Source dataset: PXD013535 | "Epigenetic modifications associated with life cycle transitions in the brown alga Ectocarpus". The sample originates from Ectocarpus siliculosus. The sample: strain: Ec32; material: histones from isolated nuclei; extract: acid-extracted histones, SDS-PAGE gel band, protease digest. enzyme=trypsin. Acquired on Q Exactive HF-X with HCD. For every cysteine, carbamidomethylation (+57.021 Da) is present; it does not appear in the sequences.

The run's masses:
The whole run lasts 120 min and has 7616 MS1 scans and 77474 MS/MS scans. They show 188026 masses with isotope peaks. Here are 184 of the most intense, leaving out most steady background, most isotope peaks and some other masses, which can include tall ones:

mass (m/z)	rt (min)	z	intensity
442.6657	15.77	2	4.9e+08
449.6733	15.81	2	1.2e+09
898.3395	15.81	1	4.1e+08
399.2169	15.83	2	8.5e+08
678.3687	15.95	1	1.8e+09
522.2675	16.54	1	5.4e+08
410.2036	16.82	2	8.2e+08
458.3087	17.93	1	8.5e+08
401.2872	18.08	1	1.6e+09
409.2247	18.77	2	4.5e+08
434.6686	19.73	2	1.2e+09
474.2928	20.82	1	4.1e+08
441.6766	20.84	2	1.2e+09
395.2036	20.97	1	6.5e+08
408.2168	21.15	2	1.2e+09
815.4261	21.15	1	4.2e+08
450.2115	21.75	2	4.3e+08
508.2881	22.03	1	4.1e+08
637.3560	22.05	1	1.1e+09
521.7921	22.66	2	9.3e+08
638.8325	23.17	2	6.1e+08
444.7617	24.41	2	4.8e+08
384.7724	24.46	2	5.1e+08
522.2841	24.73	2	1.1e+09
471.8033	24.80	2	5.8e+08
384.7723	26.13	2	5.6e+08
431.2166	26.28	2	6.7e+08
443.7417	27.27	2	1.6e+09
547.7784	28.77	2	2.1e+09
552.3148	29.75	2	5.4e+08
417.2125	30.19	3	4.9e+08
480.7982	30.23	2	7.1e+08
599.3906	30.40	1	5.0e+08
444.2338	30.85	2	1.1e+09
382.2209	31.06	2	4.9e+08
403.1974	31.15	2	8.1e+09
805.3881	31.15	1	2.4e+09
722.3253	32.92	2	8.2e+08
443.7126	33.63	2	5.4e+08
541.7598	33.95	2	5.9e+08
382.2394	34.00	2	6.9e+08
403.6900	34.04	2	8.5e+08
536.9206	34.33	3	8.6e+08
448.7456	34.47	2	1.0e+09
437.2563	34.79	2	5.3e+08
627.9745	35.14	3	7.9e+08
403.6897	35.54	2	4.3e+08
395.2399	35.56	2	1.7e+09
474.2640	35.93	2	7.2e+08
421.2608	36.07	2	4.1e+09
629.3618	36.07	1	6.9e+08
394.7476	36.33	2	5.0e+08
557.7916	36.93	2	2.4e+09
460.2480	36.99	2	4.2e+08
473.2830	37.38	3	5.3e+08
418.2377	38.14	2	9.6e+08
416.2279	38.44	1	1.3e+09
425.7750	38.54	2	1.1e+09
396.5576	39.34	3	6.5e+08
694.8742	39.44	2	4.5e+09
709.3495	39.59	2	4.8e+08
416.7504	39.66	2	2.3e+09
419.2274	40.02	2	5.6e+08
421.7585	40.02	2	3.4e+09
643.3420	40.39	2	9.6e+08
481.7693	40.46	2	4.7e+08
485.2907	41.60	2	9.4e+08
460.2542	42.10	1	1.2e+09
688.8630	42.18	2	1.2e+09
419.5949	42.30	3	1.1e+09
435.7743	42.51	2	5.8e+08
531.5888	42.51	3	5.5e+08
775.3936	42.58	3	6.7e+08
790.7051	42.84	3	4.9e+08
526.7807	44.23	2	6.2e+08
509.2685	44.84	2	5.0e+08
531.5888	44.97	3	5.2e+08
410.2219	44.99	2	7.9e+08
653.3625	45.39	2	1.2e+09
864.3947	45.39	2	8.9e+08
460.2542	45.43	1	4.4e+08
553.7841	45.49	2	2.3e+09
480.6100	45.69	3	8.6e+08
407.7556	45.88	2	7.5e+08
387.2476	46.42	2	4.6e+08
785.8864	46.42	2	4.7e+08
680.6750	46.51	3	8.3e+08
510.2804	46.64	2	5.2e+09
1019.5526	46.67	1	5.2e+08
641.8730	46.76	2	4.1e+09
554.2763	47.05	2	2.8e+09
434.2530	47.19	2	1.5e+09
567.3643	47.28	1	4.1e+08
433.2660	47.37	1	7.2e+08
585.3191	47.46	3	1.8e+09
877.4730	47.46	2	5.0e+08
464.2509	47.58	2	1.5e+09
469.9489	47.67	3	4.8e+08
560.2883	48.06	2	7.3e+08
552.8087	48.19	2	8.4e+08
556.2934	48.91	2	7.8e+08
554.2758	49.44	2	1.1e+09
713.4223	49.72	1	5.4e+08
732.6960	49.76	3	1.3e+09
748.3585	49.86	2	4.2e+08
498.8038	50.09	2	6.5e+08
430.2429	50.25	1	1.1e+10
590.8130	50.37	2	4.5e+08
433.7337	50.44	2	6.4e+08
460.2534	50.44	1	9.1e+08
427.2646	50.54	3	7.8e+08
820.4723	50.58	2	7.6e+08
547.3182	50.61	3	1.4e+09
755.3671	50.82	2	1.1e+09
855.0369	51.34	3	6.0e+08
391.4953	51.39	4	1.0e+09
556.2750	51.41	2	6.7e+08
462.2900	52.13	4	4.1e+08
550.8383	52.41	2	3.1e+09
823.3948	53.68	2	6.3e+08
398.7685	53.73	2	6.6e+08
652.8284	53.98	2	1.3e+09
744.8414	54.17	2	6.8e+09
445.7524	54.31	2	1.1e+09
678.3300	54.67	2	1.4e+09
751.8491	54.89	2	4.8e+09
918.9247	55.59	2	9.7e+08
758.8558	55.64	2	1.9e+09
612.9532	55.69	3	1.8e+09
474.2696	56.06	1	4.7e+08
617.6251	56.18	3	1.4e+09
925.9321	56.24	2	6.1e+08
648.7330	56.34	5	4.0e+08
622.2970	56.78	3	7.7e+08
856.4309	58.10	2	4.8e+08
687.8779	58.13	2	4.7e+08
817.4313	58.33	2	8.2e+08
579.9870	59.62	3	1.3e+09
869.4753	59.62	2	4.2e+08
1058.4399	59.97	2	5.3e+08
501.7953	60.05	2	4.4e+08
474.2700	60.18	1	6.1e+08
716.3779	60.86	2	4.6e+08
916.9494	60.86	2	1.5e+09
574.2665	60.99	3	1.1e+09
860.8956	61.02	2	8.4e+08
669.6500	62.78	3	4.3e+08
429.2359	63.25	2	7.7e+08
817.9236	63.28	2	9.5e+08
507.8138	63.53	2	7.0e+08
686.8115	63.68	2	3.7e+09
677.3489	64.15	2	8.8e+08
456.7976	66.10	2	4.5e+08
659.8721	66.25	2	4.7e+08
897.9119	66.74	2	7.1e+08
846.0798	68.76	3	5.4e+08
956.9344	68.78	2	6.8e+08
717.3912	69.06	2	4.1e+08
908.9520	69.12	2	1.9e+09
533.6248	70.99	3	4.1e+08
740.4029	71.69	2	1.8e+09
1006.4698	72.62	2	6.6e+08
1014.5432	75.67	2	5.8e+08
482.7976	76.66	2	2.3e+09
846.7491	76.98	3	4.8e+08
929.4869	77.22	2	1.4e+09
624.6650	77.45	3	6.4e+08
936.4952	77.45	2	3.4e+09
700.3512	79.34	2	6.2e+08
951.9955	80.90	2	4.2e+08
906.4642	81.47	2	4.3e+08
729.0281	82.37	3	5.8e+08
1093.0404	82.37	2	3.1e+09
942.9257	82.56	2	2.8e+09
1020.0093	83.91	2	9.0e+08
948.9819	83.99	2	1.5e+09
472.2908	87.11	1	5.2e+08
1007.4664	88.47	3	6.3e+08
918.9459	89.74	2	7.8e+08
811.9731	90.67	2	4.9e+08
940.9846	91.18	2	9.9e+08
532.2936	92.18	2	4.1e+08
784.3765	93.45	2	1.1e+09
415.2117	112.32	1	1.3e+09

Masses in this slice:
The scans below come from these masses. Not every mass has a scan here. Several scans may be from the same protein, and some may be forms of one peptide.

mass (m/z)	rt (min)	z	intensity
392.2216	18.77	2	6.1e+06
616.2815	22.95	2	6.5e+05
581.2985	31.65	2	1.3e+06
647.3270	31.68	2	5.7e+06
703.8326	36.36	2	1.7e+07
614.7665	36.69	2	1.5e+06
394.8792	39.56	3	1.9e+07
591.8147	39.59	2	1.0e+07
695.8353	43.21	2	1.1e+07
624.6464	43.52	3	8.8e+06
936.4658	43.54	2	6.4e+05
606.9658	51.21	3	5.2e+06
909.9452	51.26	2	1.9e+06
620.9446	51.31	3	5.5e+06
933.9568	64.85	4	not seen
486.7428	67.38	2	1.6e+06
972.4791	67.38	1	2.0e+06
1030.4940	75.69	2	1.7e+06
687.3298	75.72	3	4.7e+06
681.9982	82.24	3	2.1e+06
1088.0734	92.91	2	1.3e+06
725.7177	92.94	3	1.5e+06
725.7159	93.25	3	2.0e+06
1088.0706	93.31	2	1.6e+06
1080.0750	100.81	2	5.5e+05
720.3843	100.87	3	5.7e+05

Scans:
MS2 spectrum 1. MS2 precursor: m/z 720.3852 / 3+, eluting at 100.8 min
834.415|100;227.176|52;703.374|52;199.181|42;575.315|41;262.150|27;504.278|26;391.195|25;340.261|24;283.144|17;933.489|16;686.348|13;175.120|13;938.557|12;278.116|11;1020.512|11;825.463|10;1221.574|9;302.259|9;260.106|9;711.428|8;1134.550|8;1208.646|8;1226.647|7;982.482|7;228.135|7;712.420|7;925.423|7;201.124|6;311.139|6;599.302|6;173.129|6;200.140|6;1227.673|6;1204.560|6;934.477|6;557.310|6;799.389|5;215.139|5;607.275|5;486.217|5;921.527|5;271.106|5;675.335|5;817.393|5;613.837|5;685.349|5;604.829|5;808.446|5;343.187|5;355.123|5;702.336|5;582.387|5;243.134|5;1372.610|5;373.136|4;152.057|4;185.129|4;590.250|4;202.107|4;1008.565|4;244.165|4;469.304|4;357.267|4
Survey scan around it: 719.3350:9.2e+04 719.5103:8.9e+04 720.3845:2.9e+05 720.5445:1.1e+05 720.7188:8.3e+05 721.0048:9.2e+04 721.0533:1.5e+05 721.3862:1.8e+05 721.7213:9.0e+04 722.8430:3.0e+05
Match: LLLLEENLSNSVMQALESR
Confidence: high, 99%
Ion assignments: 173.129 = LS-CO internal, 175.120 = y1+, 185.129 = AL internal, 199.181 = a2+, 200.140 = NL-CO internal, 201.124 = LS internal, 215.139 = LE-CO internal, 227.176 = b2+, 228.135 = NL internal, 243.134 = LE internal, 260.106 = MQ internal, 262.150 = y2+, 340.261 = b3+, 343.187 = y6-H2O++, 355.123 = EEN-H2O internal, 373.136 = EEN internal, 391.195 = y3+, 469.304 = LLLE internal, 486.217 = LEEN internal, 504.278 = y4+, 557.310 = y5-H2O+, 575.315 = y5+, 582.387 = b5+, 686.348 = y6-NH3+, 703.374 = y6+, 711.428 = b6+, 808.446 = b7-NH3+, 817.393 = y7-NH3+, 825.463 = b7+, 834.415 = y7+, 921.527 = b8-NH3+, 933.489 = y8+, 938.557 = b8+, 1008.565 = b9-NH3+, 1020.512 = y9+, 1134.550 = y10+, 1204.560 = y11-NH3+, 1208.646 = b11-H2O+, 1221.574 = y11+, 1226.647 = b11+

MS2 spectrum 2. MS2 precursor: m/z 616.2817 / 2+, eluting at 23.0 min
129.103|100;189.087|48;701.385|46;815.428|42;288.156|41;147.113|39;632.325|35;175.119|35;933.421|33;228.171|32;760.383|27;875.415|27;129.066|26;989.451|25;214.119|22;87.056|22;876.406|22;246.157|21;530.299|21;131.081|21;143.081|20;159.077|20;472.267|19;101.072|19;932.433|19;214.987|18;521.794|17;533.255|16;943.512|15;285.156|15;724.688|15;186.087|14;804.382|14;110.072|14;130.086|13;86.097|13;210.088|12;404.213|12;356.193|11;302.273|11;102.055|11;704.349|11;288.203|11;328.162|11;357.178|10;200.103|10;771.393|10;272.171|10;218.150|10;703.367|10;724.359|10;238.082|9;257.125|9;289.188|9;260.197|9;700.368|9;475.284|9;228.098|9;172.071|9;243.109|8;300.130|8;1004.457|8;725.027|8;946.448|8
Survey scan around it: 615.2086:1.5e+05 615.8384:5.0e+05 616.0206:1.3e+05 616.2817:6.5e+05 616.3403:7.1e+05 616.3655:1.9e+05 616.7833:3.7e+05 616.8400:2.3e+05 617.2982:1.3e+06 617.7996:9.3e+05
Match: GANGGDGAVEDAAK
Confidence: high, 99%
Ion assignments: 87.056 = immonium N, 101.072 = a2+, 102.055 = immonium E, 129.066 = b2+, 129.103 = y1-H2O+, 130.086 = y1-NH3+, 147.113 = y1+, 218.150 = y2+, 243.109 = b3+, 289.188 = y3+, 300.130 = b4+, 357.178 = GAVE internal, 404.213 = y4+, 533.255 = y5+, 632.325 = y6+, 703.367 = y7+, 760.383 = y8+, 875.415 = y9+, 932.433 = y10+, 989.451 = y11+

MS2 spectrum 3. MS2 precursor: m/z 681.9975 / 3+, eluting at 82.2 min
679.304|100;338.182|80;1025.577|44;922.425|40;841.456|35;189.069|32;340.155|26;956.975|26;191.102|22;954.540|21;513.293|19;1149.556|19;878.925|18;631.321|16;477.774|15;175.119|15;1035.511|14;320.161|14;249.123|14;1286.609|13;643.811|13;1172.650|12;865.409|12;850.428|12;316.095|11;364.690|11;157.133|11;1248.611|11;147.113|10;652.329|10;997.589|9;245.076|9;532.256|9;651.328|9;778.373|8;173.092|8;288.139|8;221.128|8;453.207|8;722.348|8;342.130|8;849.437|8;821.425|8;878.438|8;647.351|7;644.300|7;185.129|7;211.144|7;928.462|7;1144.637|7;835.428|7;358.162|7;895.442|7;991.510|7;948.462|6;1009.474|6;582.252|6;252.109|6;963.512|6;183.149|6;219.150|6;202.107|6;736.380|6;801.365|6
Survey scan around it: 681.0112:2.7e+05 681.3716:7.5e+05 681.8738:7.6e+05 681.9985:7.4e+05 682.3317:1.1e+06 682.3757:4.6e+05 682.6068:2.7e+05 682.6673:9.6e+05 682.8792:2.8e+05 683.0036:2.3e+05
Match: MGVDELLHNLGSVPEDYR
Confidence: high, 99%
Ion assignments: 175.119 = y1+, 189.069 = b2+, 245.076 = DE internal, 252.109 = HN internal, 288.139 = b3+, 338.182 = y2+, 340.155 = y5++, 342.130 = PED internal, 358.162 = DEL internal, 453.207 = y3+, 582.252 = y4+, 643.811 = y11++, 679.304 = y5+, 778.373 = y6+, 821.425 = y14++, 865.409 = y7+, 878.925 = y15++, 895.442 = b8+, 922.425 = y8+, 928.462 = y16++, 948.462 = y17-NH3++, 956.975 = y17++, 1009.474 = b9+, 1035.511 = y9+, 1149.556 = y10+, 1248.611 = b12-H2O+, 1286.609 = y11+

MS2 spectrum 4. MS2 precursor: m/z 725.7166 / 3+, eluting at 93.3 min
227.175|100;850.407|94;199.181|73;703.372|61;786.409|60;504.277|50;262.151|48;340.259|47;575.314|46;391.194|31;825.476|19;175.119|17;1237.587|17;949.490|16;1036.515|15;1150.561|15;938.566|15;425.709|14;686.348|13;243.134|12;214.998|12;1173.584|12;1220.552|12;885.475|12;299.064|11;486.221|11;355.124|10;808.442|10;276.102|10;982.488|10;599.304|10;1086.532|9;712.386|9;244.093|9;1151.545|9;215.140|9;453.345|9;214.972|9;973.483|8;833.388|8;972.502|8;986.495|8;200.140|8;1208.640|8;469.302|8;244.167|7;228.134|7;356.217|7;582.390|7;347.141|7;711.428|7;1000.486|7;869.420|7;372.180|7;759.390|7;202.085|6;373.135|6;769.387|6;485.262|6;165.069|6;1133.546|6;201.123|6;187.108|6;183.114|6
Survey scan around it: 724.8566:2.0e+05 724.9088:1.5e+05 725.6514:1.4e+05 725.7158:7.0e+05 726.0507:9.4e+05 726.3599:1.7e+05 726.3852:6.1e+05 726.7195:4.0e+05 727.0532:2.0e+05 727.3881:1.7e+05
Relative to scan 1, the neutral mass is about 15.99 Da heavier. The peaks in common include that scan's b7+, b8+, y1+, y2+, y3+, y4+, y5+ and y6+. Shifted by that mass: that scan's y7+ to 850.407, y8+ to 949.490, y9+ to 1036.515, y10+ to 1150.561, y11+ to 1237.587.
Match: LLLLEENLSNSVM[Oxidation]QALESR
Confidence: high, 99%
Ion assignments: 175.119 = y1+, 183.114 = LS-H2O internal, 187.108 = SV internal, 199.181 = a2+, 200.140 = NL-CO internal, 201.123 = LS internal, 215.140 = LE-CO internal, 227.175 = b2+, 228.134 = NL internal, 243.134 = LE internal, 244.093 = EN internal, 262.151 = y2+, 276.102 = M[Oxidation]Q internal, 340.259 = b3+, 347.141 = M[Oxidation]QA internal, 355.124 = EEN-H2O internal, 356.217 = LLE internal, 372.180 = LEE internal, 373.135 = EEN internal, 391.194 = y3+, 425.709 = y7++, 453.345 = b4+, 469.302 = LLLE internal, 485.262 = LLEE internal, 486.221 = LEEN internal, 504.277 = y4+, 575.314 = y5+, 582.390 = b5+, 686.348 = y6-NH3+, 703.372 = y6+, 711.428 = b6+, 786.409 = y7-CH4SO+, 808.442 = b7-NH3+, 825.476 = b7+, 833.388 = y7-NH3+, 850.407 = y7+, 885.475 = y8-CH4SO+, 938.566 = b8+, 949.490 = y8+, 1036.515 = y9+, 1150.561 = y10+, 1173.584 = y11-CH4SO+, 1208.640 = b11-H2O+, 1220.552 = y11-NH3+, 1237.587 = y11+

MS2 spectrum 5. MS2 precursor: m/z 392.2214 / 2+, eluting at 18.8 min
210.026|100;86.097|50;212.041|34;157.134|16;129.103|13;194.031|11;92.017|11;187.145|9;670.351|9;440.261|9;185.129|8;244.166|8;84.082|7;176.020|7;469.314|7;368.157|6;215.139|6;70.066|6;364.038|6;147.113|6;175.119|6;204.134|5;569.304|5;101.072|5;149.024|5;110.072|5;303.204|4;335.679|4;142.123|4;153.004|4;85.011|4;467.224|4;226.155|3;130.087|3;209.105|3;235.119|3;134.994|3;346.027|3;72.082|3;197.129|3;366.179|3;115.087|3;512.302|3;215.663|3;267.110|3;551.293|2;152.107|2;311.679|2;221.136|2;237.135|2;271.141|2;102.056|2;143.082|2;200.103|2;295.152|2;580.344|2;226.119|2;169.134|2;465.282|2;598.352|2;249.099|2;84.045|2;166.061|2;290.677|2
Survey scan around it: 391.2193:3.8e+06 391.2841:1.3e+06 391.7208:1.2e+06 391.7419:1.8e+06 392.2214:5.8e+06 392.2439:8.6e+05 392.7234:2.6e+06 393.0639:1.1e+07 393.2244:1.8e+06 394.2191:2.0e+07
Match: LTEHVGK
Confidence: high, 99%
Ion assignments: 72.082 = immonium V, 84.045 = immonium E-H2O, 84.082 = immonium K-NH3, 86.097 = immonium L/I, 102.056 = immonium E, 110.072 = immonium H, 129.103 = y1-H2O+, 130.087 = y1-NH3+, 147.113 = y1+, 187.145 = a2+, 197.129 = b2-H2O+, 204.134 = y2+, 215.139 = b2+, 303.204 = y3+, 335.679 = y6++, 366.179 = EHV internal, 368.157 = TEH internal, 440.261 = y4+, 467.224 = TEHV internal, 551.293 = y5-H2O+, 569.304 = y5+, 670.351 = y6+

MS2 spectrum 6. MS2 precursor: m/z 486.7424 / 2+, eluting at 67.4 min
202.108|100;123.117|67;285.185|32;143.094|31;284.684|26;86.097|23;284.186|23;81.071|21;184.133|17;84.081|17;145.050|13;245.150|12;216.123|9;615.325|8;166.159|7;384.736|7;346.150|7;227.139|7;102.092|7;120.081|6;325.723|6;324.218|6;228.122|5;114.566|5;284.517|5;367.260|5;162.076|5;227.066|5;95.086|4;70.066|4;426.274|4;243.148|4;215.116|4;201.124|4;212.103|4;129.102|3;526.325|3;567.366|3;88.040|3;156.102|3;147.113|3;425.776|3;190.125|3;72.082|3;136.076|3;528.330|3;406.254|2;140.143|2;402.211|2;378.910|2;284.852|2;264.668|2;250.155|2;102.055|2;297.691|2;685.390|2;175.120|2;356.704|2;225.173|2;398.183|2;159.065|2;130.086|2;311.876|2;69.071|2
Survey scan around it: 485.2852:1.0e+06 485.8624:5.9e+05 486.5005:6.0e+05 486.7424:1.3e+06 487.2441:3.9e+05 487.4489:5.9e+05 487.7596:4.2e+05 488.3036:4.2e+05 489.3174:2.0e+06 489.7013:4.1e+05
Match: [Acetyl]-SDLPNWAK
Confidence: fairly high, 90%
Ion assignments: 70.066 = immonium P, 84.081 = immonium K-NH3, 86.097 = immonium L/I, 88.040 = immonium D, 102.055 = a1+, 129.102 = y1-H2O+, 130.086 = y1-NH3+, 147.113 = y1+, 201.124 = y2-NH3+, 227.066 = b2-H2O+, 615.325 = y5+

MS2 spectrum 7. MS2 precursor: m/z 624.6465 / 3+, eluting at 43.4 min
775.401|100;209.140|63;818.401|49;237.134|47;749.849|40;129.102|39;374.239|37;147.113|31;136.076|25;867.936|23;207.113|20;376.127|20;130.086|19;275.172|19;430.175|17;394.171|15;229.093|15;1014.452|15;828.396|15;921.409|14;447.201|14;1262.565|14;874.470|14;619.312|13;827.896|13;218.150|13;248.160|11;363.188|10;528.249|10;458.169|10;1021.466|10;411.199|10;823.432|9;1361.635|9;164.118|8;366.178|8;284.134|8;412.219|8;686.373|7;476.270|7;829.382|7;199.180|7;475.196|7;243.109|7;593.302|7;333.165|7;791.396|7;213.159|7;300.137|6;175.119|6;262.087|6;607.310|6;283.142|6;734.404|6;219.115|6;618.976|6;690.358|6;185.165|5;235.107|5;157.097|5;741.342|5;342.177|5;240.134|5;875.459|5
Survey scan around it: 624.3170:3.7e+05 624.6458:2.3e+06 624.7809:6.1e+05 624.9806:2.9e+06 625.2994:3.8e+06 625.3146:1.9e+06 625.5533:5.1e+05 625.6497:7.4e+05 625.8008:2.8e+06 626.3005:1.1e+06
Match: HVNQVYDRLEEDVGAK
Confidence: fairly high, 90%
Ion assignments: 129.102 = y1-H2O+, 130.086 = y1-NH3+, 136.076 = immonium Y, 147.113 = y1+, 157.097 = VG internal, 209.140 = a2+, 218.150 = y2+, 237.134 = b2+, 243.109 = NQ internal, 275.172 = y3+, 333.165 = b3-H2O+, 342.177 = VNQ internal, 374.239 = y4+, 618.976 = precursor-NH3+++, 741.342 = b12-NH3++, 749.849 = b12++, 818.401 = y14++, 827.896 = b14++, 828.396 = b14++ isotope, 867.936 = y15++
Probable co-eluting peptide: GGNM[Oxidation]VPAMIDTK (2+, m/z 625.30): 229.093 = b3+, 248.160 = y2+, 363.188 = y3+, 376.127 = b4+, 475.196 = b5+, 476.270 = y4+, 607.310 = y5+, 775.401 = y7+, 874.470 = y8+

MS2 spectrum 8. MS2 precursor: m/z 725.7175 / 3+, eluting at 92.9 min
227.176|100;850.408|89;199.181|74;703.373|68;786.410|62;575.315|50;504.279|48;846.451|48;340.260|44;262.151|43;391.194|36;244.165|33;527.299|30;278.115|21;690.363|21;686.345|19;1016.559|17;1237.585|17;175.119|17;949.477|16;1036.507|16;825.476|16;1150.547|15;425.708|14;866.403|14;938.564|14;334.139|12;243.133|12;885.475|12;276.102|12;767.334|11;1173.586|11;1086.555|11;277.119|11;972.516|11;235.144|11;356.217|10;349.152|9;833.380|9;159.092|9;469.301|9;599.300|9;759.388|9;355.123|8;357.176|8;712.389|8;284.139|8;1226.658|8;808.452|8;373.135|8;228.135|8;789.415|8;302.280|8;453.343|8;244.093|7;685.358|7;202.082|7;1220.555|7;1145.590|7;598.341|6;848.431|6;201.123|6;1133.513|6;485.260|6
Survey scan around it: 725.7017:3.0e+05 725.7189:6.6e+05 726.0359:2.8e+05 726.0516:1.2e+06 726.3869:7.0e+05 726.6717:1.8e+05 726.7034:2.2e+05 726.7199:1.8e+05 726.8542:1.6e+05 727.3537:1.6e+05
The same precursor as scan 4 and at about the same time. Recurring here: scan 4's y5+, y6+, y7+, y7++, y8+, y9+, y10+ and y11+.
Match: LLLLEENLSNSVM[Oxidation]QALESR
Confidence: high, 99%
Ion assignments: 175.119 = y1+, 199.181 = a2+, 201.123 = LS internal, 202.082 = SN internal, 227.176 = b2+, 228.135 = NL internal, 243.133 = LE internal, 244.093 = EN internal, 262.151 = y2+, 276.102 = M[Oxidation]Q internal, 340.260 = b3+, 355.123 = EEN-H2O internal, 356.217 = LLE internal, 357.176 = ENL internal, 373.135 = EEN internal, 391.194 = y3+, 425.708 = y7++, 453.343 = b4+, 469.301 = LLLE internal, 485.260 = LLEE internal, 504.279 = y4+, 575.315 = y5+, 685.358 = y6-H2O+, 686.345 = y6-NH3+, 703.373 = y6+, 786.410 = y7-CH4SO+, 808.452 = b7-NH3+, 825.476 = b7+, 833.380 = y7-NH3+, 850.408 = y7+, 885.475 = y8-CH4SO+, 938.564 = b8+, 949.477 = y8+, 972.516 = y9-CH4SO+, 1036.507 = y9+, 1086.555 = y10-CH4SO+, 1150.547 = y10+, 1173.586 = y11-CH4SO+, 1220.555 = y11-NH3+, 1226.658 = b11+, 1237.585 = y11+

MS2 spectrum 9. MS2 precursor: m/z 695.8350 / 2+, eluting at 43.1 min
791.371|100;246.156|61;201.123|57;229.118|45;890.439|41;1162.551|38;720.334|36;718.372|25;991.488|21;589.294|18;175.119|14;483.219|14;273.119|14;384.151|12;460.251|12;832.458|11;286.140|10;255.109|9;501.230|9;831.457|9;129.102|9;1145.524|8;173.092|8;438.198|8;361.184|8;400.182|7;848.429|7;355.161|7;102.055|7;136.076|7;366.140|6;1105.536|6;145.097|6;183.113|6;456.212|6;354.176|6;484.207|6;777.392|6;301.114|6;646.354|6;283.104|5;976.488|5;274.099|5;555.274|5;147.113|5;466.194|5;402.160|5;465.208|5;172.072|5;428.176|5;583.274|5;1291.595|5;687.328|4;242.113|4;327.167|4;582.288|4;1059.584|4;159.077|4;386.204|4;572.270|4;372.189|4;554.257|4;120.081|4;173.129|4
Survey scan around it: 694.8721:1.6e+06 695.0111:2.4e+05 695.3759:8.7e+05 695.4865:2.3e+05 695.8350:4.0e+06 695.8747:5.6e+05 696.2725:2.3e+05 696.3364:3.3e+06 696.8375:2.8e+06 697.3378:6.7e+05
Match: VEGNTVAMEVDAR
Confidence: high, 99%
Ion assignments: 102.055 = immonium E, 172.072 = GN internal, 175.119 = y1+, 201.123 = a2+, 229.118 = b2+, 246.156 = y2+, 255.109 = GNT-H2O internal, 273.119 = GNT internal, 283.104 = EGN-H2O internal, 286.140 = b3+, 301.114 = EGN internal, 361.184 = y3+, 372.189 = a4+, 386.204 = NTVA internal, 400.182 = b4+, 402.160 = EGNT internal, 460.251 = y4+, 483.219 = b5-H2O+, 484.207 = b5-NH3+, 501.230 = b5+, 572.270 = y5-NH3+, 582.288 = b6-H2O+, 583.274 = b6-NH3+, 589.294 = y5+, 687.328 = precursor-NH3++, 720.334 = y6+, 791.371 = y7+, 890.439 = y8+, 991.488 = y9+, 1105.536 = y10+, 1145.524 = b11+, 1162.551 = y11+, 1291.595 = y12+

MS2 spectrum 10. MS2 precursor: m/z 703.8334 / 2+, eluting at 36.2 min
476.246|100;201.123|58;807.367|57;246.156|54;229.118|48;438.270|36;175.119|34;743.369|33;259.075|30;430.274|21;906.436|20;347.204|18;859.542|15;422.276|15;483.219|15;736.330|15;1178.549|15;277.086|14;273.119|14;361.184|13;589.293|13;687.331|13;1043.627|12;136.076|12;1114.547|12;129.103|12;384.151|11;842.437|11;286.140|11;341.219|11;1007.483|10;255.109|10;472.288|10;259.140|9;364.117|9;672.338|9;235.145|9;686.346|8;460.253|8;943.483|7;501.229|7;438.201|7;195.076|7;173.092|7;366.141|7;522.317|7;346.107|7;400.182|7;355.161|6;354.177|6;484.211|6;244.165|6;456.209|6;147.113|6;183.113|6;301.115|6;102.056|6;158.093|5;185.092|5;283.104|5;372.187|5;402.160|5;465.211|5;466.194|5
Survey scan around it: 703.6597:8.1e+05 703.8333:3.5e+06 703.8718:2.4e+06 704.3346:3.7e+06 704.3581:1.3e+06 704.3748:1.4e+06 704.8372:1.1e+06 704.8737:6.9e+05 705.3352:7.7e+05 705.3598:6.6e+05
Relative to scan 9, the neutral mass is about 16.00 Da heavier. Shared peaks include scan 9's b3+, b4+, b5+, y1+, y2+, y3+, y4+ and y5+. Moved by the same mass: scan 9's y6+ to 736.330, y7+ to 807.367, y8+ to 906.436, y9+ to 1007.483, y11+ to 1178.549.
Match: VEGNTVAM[Oxidation]EVDAR
Confidence: high, 99%
Ion assignments: 102.056 = immonium E, 158.093 = y1-NH3+, 175.119 = y1+, 201.123 = a2+, 229.118 = b2+, 246.156 = y2+, 255.109 = GNT-H2O internal, 259.075 = M[Oxidation]E-H2O internal, 273.119 = GNT internal, 277.086 = M[Oxidation]E internal, 283.104 = EGN-H2O internal, 286.140 = b3+, 301.115 = EGN internal, 361.184 = y3+, 372.187 = a4+, 400.182 = b4+, 402.160 = EGNT internal, 460.253 = y4+, 483.219 = b5-H2O+, 501.229 = b5+, 589.293 = y5+, 736.330 = y6+, 743.369 = y7-CH4SO+, 807.367 = y7+, 842.437 = y8-CH4SO+, 906.436 = y8+, 943.483 = y9-CH4SO+, 1007.483 = y9+, 1114.547 = y11-CH4SO+, 1178.549 = y11+

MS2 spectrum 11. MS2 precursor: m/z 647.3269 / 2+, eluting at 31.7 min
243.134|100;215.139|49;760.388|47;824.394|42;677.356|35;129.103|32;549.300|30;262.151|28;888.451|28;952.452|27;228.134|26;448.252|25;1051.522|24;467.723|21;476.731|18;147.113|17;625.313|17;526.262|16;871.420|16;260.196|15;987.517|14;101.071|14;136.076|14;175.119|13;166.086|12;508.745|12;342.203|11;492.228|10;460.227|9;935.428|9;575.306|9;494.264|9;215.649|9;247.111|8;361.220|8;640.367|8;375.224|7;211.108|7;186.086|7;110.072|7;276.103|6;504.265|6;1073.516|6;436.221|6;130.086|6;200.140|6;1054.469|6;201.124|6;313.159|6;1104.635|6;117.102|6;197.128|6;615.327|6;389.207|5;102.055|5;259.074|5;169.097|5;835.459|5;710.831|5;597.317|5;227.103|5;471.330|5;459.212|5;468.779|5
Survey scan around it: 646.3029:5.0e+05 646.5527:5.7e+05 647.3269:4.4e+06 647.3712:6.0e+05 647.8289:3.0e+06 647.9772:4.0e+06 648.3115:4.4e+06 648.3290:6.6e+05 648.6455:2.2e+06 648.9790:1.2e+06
Match: LEVQM[Oxidation]QTSVSR
Confidence: high, 99%
Ion assignments: 101.071 = immonium Q, 102.055 = immonium E, 175.119 = y1+, 200.140 = VQ-CO internal, 215.139 = a2+, 228.134 = VQ internal, 243.134 = b2+, 262.151 = y2+, 276.103 = QM[Oxidation] internal, 342.203 = b3+, 361.220 = y3+, 448.252 = y4+, 467.723 = y8-H2O++, 476.731 = y8++, 494.264 = y9-CH4SO++, 526.262 = y9++, 549.300 = y5+, 615.327 = precursor-CH4SO++, 677.356 = y6+, 824.394 = y7+, 888.451 = y8-CH4SO+, 935.428 = y8-NH3+, 952.452 = y8+, 987.517 = y9-CH4SO+, 1051.522 = y9+

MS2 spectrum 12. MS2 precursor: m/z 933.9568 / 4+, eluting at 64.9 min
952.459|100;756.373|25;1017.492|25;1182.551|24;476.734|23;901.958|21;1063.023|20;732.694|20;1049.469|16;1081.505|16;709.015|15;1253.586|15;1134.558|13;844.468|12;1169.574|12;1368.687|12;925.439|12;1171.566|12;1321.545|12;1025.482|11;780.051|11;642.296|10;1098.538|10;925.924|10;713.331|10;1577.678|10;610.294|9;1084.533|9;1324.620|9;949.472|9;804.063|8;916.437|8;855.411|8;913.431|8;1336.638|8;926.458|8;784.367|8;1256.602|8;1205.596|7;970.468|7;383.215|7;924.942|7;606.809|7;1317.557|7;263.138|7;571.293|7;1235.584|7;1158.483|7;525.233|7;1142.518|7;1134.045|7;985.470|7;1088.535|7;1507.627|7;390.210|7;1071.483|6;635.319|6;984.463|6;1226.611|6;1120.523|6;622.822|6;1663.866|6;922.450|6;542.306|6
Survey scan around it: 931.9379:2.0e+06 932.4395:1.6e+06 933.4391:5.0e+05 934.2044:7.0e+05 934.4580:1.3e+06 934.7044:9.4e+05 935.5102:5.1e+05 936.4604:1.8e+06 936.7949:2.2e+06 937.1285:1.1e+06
Match: ADLADKLVDEAAGVKPEESADAAAAAATEPAAAGSDHAR
Confidence: high, 99%
Ion assignments: 383.215 = y3+, 476.734 = y10++, 571.293 = b11++, 606.809 = b12++, 635.319 = b13++, 642.296 = y6+, 709.015 = b21+++, 713.331 = y7+, 732.694 = b22+++, 756.373 = b23+++, 780.051 = b24+++, 784.367 = y8+, 855.411 = y9+, 952.459 = y10+, 1063.023 = b21++, 1081.505 = y11+, 1098.538 = b22++, 1134.045 = b23++, 1169.574 = b24++, 1182.551 = y12+, 1235.584 = y13-H2O+, 1253.586 = y13+, 1324.620 = y14+

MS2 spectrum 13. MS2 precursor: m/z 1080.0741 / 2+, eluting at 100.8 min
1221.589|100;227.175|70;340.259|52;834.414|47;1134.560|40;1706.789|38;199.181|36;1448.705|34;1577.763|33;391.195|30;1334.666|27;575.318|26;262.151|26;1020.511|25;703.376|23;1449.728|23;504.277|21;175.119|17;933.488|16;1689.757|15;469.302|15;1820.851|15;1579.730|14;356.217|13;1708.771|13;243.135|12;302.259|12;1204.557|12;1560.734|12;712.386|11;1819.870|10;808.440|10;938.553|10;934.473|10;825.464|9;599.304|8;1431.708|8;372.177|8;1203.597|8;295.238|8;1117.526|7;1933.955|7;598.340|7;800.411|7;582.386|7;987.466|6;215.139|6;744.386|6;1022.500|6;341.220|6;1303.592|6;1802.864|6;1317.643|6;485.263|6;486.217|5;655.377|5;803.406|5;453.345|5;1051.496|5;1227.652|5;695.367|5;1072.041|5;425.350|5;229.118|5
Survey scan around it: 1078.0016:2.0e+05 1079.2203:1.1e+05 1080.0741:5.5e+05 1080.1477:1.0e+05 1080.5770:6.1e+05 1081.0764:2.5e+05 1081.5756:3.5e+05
Same neutral mass as scan 1, in a different charge state and at about the same time. The peaks in common include that scan's y4+, y5+, y6+, y7+, y8+, y9+, y10+ and y11+.
Match: LLLLEENLSNSVMQALESR
Confidence: high, 99%
Ion assignments: 175.119 = y1+, 199.181 = a2+, 215.139 = LE-CO internal, 227.175 = b2+, 243.135 = LE internal, 262.151 = y2+, 340.259 = b3+, 356.217 = LLE internal, 372.177 = LEE internal, 391.195 = y3+, 425.350 = a4+, 453.345 = b4+, 469.302 = LLLE internal, 485.263 = LLEE internal, 486.217 = LEEN internal, 504.277 = y4+, 575.318 = y5+, 582.386 = b5+, 703.376 = y6+, 808.440 = b7-NH3+, 825.464 = b7+, 834.414 = y7+, 933.488 = y8+, 938.553 = b8+, 1020.511 = y9+, 1117.526 = y10-NH3+, 1134.560 = y10+, 1203.597 = y11-H2O+, 1204.557 = y11-NH3+, 1221.589 = y11+, 1317.643 = y12-NH3+, 1334.666 = y12+, 1431.708 = y13-NH3+, 1448.705 = y13+, 1560.734 = y14-NH3+, 1577.763 = y14+, 1689.757 = y15-NH3+, 1706.789 = y15+, 1802.864 = y16-NH3+, 1819.870 = y16+

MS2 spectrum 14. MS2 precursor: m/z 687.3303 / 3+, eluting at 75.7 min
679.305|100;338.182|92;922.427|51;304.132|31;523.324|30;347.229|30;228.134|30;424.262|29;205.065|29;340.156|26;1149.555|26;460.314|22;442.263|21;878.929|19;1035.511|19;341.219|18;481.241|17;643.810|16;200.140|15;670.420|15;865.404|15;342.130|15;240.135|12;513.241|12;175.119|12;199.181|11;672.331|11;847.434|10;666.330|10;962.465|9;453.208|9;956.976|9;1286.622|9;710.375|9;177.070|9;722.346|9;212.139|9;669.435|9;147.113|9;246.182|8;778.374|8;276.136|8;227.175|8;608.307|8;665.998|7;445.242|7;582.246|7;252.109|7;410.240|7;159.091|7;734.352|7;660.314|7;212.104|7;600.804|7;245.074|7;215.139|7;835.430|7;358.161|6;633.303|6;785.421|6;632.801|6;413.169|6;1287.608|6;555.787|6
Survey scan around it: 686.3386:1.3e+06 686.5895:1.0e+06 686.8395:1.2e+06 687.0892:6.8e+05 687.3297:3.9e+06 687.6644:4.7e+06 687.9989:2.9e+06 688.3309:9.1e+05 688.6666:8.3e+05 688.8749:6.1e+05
Against scan 3, the neutral mass is about 16.00 Da heavier. Recurring here: scan 3's y7+, y8+, y9+, y10+, y11+, y11++, y15++ and y17++. Moved by the same mass: that scan's b2+ to 205.065, b3+ to 304.132.
Match: M[Oxidation]GVDELLHNLGSVPEDYR
Confidence: high, 99%
Ion assignments: 175.119 = y1+, 177.070 = a2+, 199.181 = LL-CO internal, 200.140 = NL-CO internal, 205.065 = b2+, 227.175 = LL internal, 228.134 = NL internal, 240.135 = b3-CH4SO+, 252.109 = HN internal, 276.136 = a3+, 304.132 = b3+, 338.182 = y2+, 340.156 = y5++, 342.130 = PED internal, 358.161 = DEL internal, 453.208 = y3+, 513.241 = b9++, 582.246 = y4+, 632.801 = b12-H2O++, 633.303 = b12-H2O++ isotope, 643.810 = y11++, 665.998 = precursor-CH4SO+++, 666.330 = precursor-CH4SO+++ isotope, 679.305 = y5+, 710.375 = b7-CH4SO+, 778.374 = y6+, 847.434 = b8-CH4SO+, 865.404 = y7+, 878.929 = y15++, 922.427 = y8+, 956.976 = y17++, 1035.511 = y9+, 1149.555 = y10+, 1286.622 = y11+

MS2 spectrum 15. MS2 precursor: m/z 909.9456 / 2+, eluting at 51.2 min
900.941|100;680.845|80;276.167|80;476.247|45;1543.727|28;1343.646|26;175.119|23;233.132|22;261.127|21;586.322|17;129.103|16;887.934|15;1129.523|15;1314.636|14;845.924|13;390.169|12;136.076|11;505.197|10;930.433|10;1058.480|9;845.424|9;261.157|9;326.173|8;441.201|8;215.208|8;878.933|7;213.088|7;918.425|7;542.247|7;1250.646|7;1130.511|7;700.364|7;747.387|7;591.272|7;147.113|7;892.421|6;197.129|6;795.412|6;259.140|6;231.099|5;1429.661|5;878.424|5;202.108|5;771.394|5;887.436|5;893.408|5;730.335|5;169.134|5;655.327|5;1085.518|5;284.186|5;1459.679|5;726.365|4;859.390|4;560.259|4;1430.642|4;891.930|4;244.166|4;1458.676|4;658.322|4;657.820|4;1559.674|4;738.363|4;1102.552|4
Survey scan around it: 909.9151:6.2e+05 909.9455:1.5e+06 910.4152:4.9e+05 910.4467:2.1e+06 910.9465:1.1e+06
Match: ETIDTLAQAERDAETR
Confidence: high, 99%
Ion assignments: 175.119 = y1+, 213.088 = b2-H2O+, 231.099 = b2+, 259.140 = y2-NH3+, 276.167 = y2+, 326.173 = b3-H2O+, 441.201 = b4-H2O+, 476.247 = y4+, 542.247 = b5-H2O+, 560.259 = b5+, 591.272 = y5+, 655.327 = b6-H2O+, 680.845 = y12++, 726.365 = b7-H2O+, 738.363 = y13++, 845.424 = y15++, 845.924 = y15++ isotope, 859.390 = y7-NH3+, 900.941 = precursor-H2O++, 930.433 = y8-NH3+, 1058.480 = y9-NH3+, 1129.523 = y10-NH3+, 1343.646 = b12+, 1458.676 = y13-NH3+, 1459.679 = y13-NH3+ isotope, 1543.727 = b14+

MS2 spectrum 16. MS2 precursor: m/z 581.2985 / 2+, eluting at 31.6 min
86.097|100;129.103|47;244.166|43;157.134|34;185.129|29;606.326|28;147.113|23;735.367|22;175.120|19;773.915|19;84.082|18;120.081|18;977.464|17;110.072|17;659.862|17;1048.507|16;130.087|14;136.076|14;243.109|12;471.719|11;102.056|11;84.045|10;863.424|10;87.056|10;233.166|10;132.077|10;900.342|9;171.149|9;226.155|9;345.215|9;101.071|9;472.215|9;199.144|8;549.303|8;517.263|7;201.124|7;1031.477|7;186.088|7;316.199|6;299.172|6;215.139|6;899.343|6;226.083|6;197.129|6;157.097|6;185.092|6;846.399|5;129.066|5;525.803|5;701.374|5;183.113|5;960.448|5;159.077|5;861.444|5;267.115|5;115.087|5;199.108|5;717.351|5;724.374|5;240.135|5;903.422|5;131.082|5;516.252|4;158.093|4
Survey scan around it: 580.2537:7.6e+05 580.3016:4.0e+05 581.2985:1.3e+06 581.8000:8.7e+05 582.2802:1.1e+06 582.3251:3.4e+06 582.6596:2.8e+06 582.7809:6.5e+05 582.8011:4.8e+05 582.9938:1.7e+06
Match: IANQEGGFTPK
Confidence: high, 99%
Ion assignments: 84.045 = immonium E-H2O, 84.082 = immonium K-NH3, 86.097 = immonium L/I, 87.056 = immonium N, 101.071 = immonium Q, 102.056 = immonium E, 120.081 = immonium F, 129.103 = y1-H2O+, 130.087 = y1-NH3+, 147.113 = y1+, 157.134 = a2+, 158.093 = AN-CO internal, 185.129 = b2+, 186.088 = AN internal, 199.108 = TP internal, 226.155 = y2-H2O+, 243.109 = NQ internal, 244.166 = y2+, 299.172 = b3+, 345.215 = y3+, 549.303 = y5+, 606.326 = y6+, 717.351 = y7-H2O+, 735.367 = y7+, 846.399 = y8-NH3+, 863.424 = y8+, 960.448 = y9-NH3+, 977.464 = y9+, 1031.477 = y10-NH3+, 1048.507 = y10+

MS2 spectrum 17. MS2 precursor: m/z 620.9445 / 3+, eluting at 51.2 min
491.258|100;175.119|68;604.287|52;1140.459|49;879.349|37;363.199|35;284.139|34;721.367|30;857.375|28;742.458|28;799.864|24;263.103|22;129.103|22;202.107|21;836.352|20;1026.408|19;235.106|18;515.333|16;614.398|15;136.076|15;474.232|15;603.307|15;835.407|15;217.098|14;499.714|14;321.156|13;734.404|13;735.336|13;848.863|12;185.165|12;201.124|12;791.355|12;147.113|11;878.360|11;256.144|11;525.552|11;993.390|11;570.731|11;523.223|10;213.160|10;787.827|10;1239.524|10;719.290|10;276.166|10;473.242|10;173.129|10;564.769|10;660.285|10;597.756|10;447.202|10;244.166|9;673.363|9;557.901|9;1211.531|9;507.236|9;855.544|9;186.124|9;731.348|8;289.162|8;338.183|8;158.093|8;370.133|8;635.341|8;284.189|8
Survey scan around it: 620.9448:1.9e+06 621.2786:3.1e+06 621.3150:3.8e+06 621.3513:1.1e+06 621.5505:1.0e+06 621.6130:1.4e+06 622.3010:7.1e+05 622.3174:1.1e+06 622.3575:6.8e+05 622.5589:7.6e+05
Match: FDETRDDFNVMQSTR
Confidence: high, 99%
Ion assignments: 158.093 = y1-NH3+, 175.119 = y1+, 235.106 = a2+, 263.103 = b2+, 276.166 = y2+, 363.199 = y3+, 473.242 = y4-H2O+, 474.232 = y4-NH3+, 491.258 = y4+, 570.731 = b9++, 597.756 = y10-H2O++, 604.287 = y5-H2O+, 721.367 = y6+, 735.336 = y12++, 791.355 = y13-NH3++, 799.864 = y13++, 835.407 = y7+, 848.863 = y14-NH3++, 857.375 = y14++, 879.349 = b7+, 1026.408 = b8+, 1140.459 = b9+, 1211.531 = a10+, 1239.524 = b10+
Probable co-eluting peptide: ASGGNIQVLINR (2+, m/z 621.35): 289.162 = y2+, 515.333 = y4+, 614.398 = y5+, 742.458 = y6+, 855.544 = y7+

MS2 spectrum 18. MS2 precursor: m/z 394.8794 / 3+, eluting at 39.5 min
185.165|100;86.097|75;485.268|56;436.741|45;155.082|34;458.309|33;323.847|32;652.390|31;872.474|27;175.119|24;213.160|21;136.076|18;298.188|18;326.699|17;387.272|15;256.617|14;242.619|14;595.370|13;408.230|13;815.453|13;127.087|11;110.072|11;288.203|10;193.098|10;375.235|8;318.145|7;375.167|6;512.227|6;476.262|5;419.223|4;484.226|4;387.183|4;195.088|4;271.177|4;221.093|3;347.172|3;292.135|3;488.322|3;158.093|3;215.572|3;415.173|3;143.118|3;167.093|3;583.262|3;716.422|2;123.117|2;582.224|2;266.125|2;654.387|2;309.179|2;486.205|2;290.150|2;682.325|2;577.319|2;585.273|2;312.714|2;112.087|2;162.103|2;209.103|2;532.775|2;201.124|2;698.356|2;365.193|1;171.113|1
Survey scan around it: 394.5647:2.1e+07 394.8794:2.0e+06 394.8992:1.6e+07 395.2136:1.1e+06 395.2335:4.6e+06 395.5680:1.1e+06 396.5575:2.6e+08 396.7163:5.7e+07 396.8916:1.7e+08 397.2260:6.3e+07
Match: TNNHDLLSLR
Confidence: high, 99%
Ion assignments: 86.097 = immonium L/I, 110.072 = immonium H, 112.087 = immonium R-NH3, 158.093 = y1-NH3+, 175.119 = y1+, 271.177 = y2-NH3+, 288.203 = y2+, 375.235 = y3+, 488.322 = y4+, 532.775 = y9-NH3++, 582.224 = b5+, 716.422 = y6+

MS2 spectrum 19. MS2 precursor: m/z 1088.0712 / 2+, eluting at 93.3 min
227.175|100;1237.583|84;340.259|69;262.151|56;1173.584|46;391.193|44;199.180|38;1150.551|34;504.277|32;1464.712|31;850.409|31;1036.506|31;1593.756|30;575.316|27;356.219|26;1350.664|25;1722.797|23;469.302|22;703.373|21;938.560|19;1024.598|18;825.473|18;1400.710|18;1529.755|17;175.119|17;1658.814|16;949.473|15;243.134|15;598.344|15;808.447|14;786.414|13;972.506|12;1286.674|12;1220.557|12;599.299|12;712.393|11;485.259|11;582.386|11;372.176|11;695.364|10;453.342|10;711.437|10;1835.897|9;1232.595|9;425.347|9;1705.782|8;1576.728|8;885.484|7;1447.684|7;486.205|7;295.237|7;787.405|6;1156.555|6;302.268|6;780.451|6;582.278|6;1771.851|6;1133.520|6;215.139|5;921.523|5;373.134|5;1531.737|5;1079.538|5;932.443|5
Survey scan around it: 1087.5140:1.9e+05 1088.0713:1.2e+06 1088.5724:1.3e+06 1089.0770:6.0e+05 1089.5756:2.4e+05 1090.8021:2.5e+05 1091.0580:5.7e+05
The same neutral mass as scan 4, at another charge and at about the same time. Shared peaks include that scan's y4+, y5+, y6+, y7+, y8+, y9+, y10+ and y11+.
Match: LLLLEENLSNSVM[Oxidation]QALESR
Confidence: high, 99%
Ion assignments: 175.119 = y1+, 199.180 = a2+, 215.139 = LE-CO internal, 227.175 = b2+, 243.134 = LE internal, 262.151 = y2+, 340.259 = b3+, 356.219 = LLE internal, 372.176 = LEE internal, 373.134 = EEN internal, 391.193 = y3+, 425.347 = a4+, 453.342 = b4+, 469.302 = LLLE internal, 485.259 = LLEE internal, 504.277 = y4+, 575.316 = y5+, 582.386 = b5+, 703.373 = y6+, 786.414 = y7-CH4SO+, 808.447 = b7-NH3+, 825.473 = b7+, 850.409 = y7+, 885.484 = y8-CH4SO+, 921.523 = b8-NH3+, 932.443 = y8-NH3+, 938.560 = b8+, 949.473 = y8+, 972.506 = y9-CH4SO+, 1036.506 = y9+, 1133.520 = y10-NH3+, 1150.551 = y10+, 1173.584 = y11-CH4SO+, 1220.557 = y11-NH3+, 1237.583 = y11+, 1286.674 = y12-CH4SO+, 1350.664 = y12+, 1400.710 = y13-CH4SO+, 1447.684 = y13-NH3+, 1464.712 = y13+, 1529.755 = y14-CH4SO+, 1576.728 = y14-NH3+, 1593.756 = y14+, 1705.782 = y15-NH3+, 1722.797 = y15+

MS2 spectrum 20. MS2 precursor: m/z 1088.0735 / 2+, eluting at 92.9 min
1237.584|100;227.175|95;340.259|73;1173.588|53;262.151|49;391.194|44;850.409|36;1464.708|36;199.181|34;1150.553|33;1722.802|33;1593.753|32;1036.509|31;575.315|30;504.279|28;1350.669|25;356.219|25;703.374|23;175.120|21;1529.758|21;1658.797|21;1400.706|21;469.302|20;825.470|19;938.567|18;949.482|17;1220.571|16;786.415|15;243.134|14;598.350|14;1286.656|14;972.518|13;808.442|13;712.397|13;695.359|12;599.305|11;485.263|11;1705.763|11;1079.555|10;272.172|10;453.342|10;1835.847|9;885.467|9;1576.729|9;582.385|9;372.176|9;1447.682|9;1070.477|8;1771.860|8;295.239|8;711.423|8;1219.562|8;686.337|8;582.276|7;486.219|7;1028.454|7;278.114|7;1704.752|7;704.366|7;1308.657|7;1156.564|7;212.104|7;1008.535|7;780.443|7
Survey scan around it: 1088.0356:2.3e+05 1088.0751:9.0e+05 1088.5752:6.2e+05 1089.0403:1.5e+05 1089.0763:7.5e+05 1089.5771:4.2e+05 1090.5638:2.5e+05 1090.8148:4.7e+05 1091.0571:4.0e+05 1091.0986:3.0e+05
Same neutral mass as scan 8, at another charge and at about the same time. Recurring here: that scan's y4+, y5+, y6+, y7+, y8+, y9+, y10+ and y11+.
Match: LLLLEENLSNSVM[Oxidation]QALESR
Confidence: high, 99%
Ion assignments: 175.120 = y1+, 199.181 = a2+, 227.175 = b2+, 243.134 = LE internal, 262.151 = y2+, 340.259 = b3+, 356.219 = LLE internal, 372.176 = LEE internal, 391.194 = y3+, 453.342 = b4+, 469.302 = LLLE internal, 485.263 = LLEE internal, 486.219 = LEEN internal, 504.279 = y4+, 575.315 = y5+, 582.385 = b5+, 703.374 = y6+, 711.423 = b6+, 786.415 = y7-CH4SO+, 808.442 = b7-NH3+, 825.470 = b7+, 850.409 = y7+, 949.482 = y8+, 1036.509 = y9+, 1079.555 = precursor-NH3++, 1150.553 = y10+, 1173.588 = y11-CH4SO+, 1219.562 = y11-H2O+, 1237.584 = y11+, 1350.669 = y12+, 1400.706 = y13-CH4SO+, 1447.682 = y13-NH3+, 1464.708 = y13+, 1529.758 = y14-CH4SO+, 1576.729 = y14-NH3+, 1593.753 = y14+, 1658.797 = y15-CH4SO+, 1705.763 = y15-NH3+, 1722.802 = y15+

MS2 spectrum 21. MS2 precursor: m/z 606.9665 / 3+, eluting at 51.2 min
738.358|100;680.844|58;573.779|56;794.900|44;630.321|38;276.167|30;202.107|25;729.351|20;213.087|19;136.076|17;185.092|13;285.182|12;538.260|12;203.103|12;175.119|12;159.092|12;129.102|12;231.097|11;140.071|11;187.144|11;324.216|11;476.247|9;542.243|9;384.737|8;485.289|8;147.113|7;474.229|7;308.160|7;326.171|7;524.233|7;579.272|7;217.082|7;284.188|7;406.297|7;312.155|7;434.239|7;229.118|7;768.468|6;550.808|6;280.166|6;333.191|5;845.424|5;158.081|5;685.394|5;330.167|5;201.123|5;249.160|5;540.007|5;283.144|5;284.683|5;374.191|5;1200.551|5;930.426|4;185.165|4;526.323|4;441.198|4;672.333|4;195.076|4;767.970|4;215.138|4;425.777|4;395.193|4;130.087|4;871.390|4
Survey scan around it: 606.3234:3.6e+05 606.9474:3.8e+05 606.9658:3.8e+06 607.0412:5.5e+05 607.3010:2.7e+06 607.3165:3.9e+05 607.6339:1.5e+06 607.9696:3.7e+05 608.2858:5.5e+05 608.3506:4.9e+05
Same neutral mass as scan 15, at another charge and at about the same time. Shared peaks include scan 15's b2+, y1+, y2+, y4+, y12++, y13++ and y15++.
Match: ETIDTLAQAERDAETR
Confidence: high, 99%
Ion assignments: 175.119 = y1+, 187.144 = TI-CO internal, 201.123 = ID-CO internal, 203.103 = a2+, 213.087 = b2-H2O+, 215.138 = TI internal, 217.082 = DT internal, 229.118 = ID internal, 231.097 = b2+, 276.167 = y2+, 312.155 = TID-H2O internal, 326.171 = b3-H2O+, 330.167 = TID internal, 374.191 = y6++, 441.198 = b4-H2O+, 474.229 = y8++, 476.247 = y4+, 538.260 = y9++, 542.243 = b5-H2O+, 573.779 = y10++, 630.321 = y11++, 672.333 = b12++, 680.844 = y12++, 738.358 = y13++, 794.900 = y14++, 845.424 = y15++, 930.426 = y8-NH3+

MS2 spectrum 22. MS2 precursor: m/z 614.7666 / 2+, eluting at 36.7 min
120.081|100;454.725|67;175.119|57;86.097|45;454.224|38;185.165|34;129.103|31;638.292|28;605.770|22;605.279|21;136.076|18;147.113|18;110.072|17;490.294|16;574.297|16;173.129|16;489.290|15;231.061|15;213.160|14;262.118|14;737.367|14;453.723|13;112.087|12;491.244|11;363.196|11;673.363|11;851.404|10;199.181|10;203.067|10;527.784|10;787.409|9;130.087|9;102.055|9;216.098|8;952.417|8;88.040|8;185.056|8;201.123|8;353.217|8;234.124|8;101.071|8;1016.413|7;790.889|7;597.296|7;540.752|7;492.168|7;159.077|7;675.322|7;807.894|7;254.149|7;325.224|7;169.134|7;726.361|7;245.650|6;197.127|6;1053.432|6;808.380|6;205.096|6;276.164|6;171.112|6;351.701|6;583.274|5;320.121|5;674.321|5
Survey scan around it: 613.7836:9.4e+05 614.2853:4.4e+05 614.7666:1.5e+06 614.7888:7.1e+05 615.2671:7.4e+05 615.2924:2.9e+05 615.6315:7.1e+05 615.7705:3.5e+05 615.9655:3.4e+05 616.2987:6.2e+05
Relative to scan 17, this peptide measures about 632.29 Da lighter. Recurring here: that scan's y1+, y2+ and y3+.
Match: DDFNVM[Oxidation]QSTR
Confidence: high, 99%
Ion assignments: 88.040 = a1+, 101.071 = immonium Q, 112.087 = immonium R-NH3, 120.081 = immonium F, 175.119 = y1+, 203.067 = a2+, 231.061 = b2+, 276.164 = y2+, 363.196 = y3+, 492.168 = b4+, 574.297 = y5-CH4SO+, 605.770 = precursor-H2O++, 638.292 = y5+, 673.363 = y6-CH4SO+, 737.367 = y6+, 787.409 = y7-CH4SO+, 851.404 = y7+

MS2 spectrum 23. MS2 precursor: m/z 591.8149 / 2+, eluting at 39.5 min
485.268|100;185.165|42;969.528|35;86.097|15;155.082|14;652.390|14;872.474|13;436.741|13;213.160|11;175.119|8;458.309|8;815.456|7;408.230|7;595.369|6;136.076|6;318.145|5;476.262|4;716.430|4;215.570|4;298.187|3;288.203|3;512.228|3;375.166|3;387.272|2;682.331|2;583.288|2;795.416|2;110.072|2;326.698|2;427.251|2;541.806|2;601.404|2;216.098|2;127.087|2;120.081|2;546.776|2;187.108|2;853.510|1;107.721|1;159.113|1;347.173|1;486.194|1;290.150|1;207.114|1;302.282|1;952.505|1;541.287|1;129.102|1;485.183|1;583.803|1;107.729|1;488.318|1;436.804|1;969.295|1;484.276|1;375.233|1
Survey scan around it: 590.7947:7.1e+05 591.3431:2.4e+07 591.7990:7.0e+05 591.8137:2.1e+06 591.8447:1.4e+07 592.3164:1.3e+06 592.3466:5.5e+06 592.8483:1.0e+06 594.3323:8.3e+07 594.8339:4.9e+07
The same neutral mass as scan 18, in a different charge state and at about the same time. Recurring here: scan 18's y1+, y2+, y3+, y4+ and y6+.
Match: TNNHDLLSLR
Confidence: fairly high, 90%
Ion assignments: 86.097 = immonium L/I, 110.072 = immonium H, 175.119 = y1+, 216.098 = b2+, 288.203 = y2+, 375.233 = y3+, 427.251 = y7++, 484.276 = y8++, 488.318 = y4+, 541.287 = y9++, 601.404 = y5+, 716.430 = y6+

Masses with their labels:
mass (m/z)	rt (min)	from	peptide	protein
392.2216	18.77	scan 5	LTEHVGK	L-type lectin-like domain-containing protein (D7FTE2)
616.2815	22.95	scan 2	GANGGDGAVEDAAK	phenylalanine--tRNA ligase (D8LLA6)
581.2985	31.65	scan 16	IANQEGGFTPK	phenylalanine--tRNA ligase (D8LLA6)
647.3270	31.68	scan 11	LEVQM[Oxidation]QTSVSR	L-type lectin-like domain-containing protein (D7FTE2)
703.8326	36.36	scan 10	VEGNTVAM[Oxidation]EVDAR	L-type lectin-like domain-containing protein (D7FTE2)
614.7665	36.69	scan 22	DDFNVM[Oxidation]QSTR	L-type lectin-like domain-containing protein (D7FTE2)
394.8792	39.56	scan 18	TNNHDLLSLR	L-type lectin-like domain-containing protein (D7FTE2)
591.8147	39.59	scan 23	TNNHDLLSLR	L-type lectin-like domain-containing protein (D7FTE2)
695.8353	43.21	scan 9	VEGNTVAMEVDAR	L-type lectin-like domain-containing protein (D7FTE2)
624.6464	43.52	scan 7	HVNQVYDRLEEDVGAK	L-type lectin-like domain-containing protein (D7FTE2)
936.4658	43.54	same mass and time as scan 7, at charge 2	HVNQVYDRLEEDVGAK	L-type lectin-like domain-containing protein (D7FTE2)
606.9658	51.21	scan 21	ETIDTLAQAERDAETR	L-type lectin-like domain-containing protein (D7FTE2)
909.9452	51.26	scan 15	ETIDTLAQAERDAETR	L-type lectin-like domain-containing protein (D7FTE2)
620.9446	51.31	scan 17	FDETRDDFNVMQSTR	L-type lectin-like domain-containing protein (D7FTE2)
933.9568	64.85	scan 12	ADLADKLVDEAAGVKPEESADAAAAAATEPAAAGSDHAR	Golgi apparatus membrane protein TVP15 (D7FY58)
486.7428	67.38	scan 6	[Acetyl]-SDLPNWAK	Golgi apparatus membrane protein TVP15 (D7FY58)
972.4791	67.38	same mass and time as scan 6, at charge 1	[Acetyl]-SDLPNWAK	Golgi apparatus membrane protein TVP15 (D7FY58)
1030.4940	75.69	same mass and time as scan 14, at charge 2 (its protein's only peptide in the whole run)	M[Oxidation]GVDELLHNLGSVPEDYR	Fe/MnSOD (rests on one peptide)
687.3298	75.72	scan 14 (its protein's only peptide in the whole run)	M[Oxidation]GVDELLHNLGSVPEDYR	Fe/MnSOD (rests on one peptide)
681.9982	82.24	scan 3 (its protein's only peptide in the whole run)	MGVDELLHNLGSVPEDYR	Fe/MnSOD (rests on one peptide)
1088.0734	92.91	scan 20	LLLLEENLSNSVM[Oxidation]QALESR	L-type lectin-like domain-containing protein (D7FTE2)
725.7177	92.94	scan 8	LLLLEENLSNSVM[Oxidation]QALESR	L-type lectin-like domain-containing protein (D7FTE2)
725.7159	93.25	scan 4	LLLLEENLSNSVM[Oxidation]QALESR	L-type lectin-like domain-containing protein (D7FTE2)
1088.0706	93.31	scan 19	LLLLEENLSNSVM[Oxidation]QALESR	L-type lectin-like domain-containing protein (D7FTE2)
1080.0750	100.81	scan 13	LLLLEENLSNSVMQALESR	L-type lectin-like domain-containing protein (D7FTE2)
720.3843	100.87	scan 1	LLLLEENLSNSVMQALESR	L-type lectin-like domain-containing protein (D7FTE2)

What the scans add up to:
- Scans 1, 4, 5, 7, 8, 9, 10, 11, 13, 15, 17, 18, 19, 20, 21, 22 and 23: 9 peptides of L-type lectin-like domain-containing protein (Esi_0025_0050, D7FTE2). These scans cover residues 203-217, 222-234, 270-279, 320-354, 358-368 and 373-395 of its 431 residues.
- Scans 2 and 16: 2 peptides of phenylalanine--tRNA ligase (Esi_0036_0043, D8LLA6). These scans cover residues 133-146 and 347-357 of its 505 residues.
- Scans 6 and 12: 2 peptides of Golgi apparatus membrane protein TVP15 (Esi_0034_0044, D7FY58). These scans cover residues 2-9 and 17-55 of its 203 residues.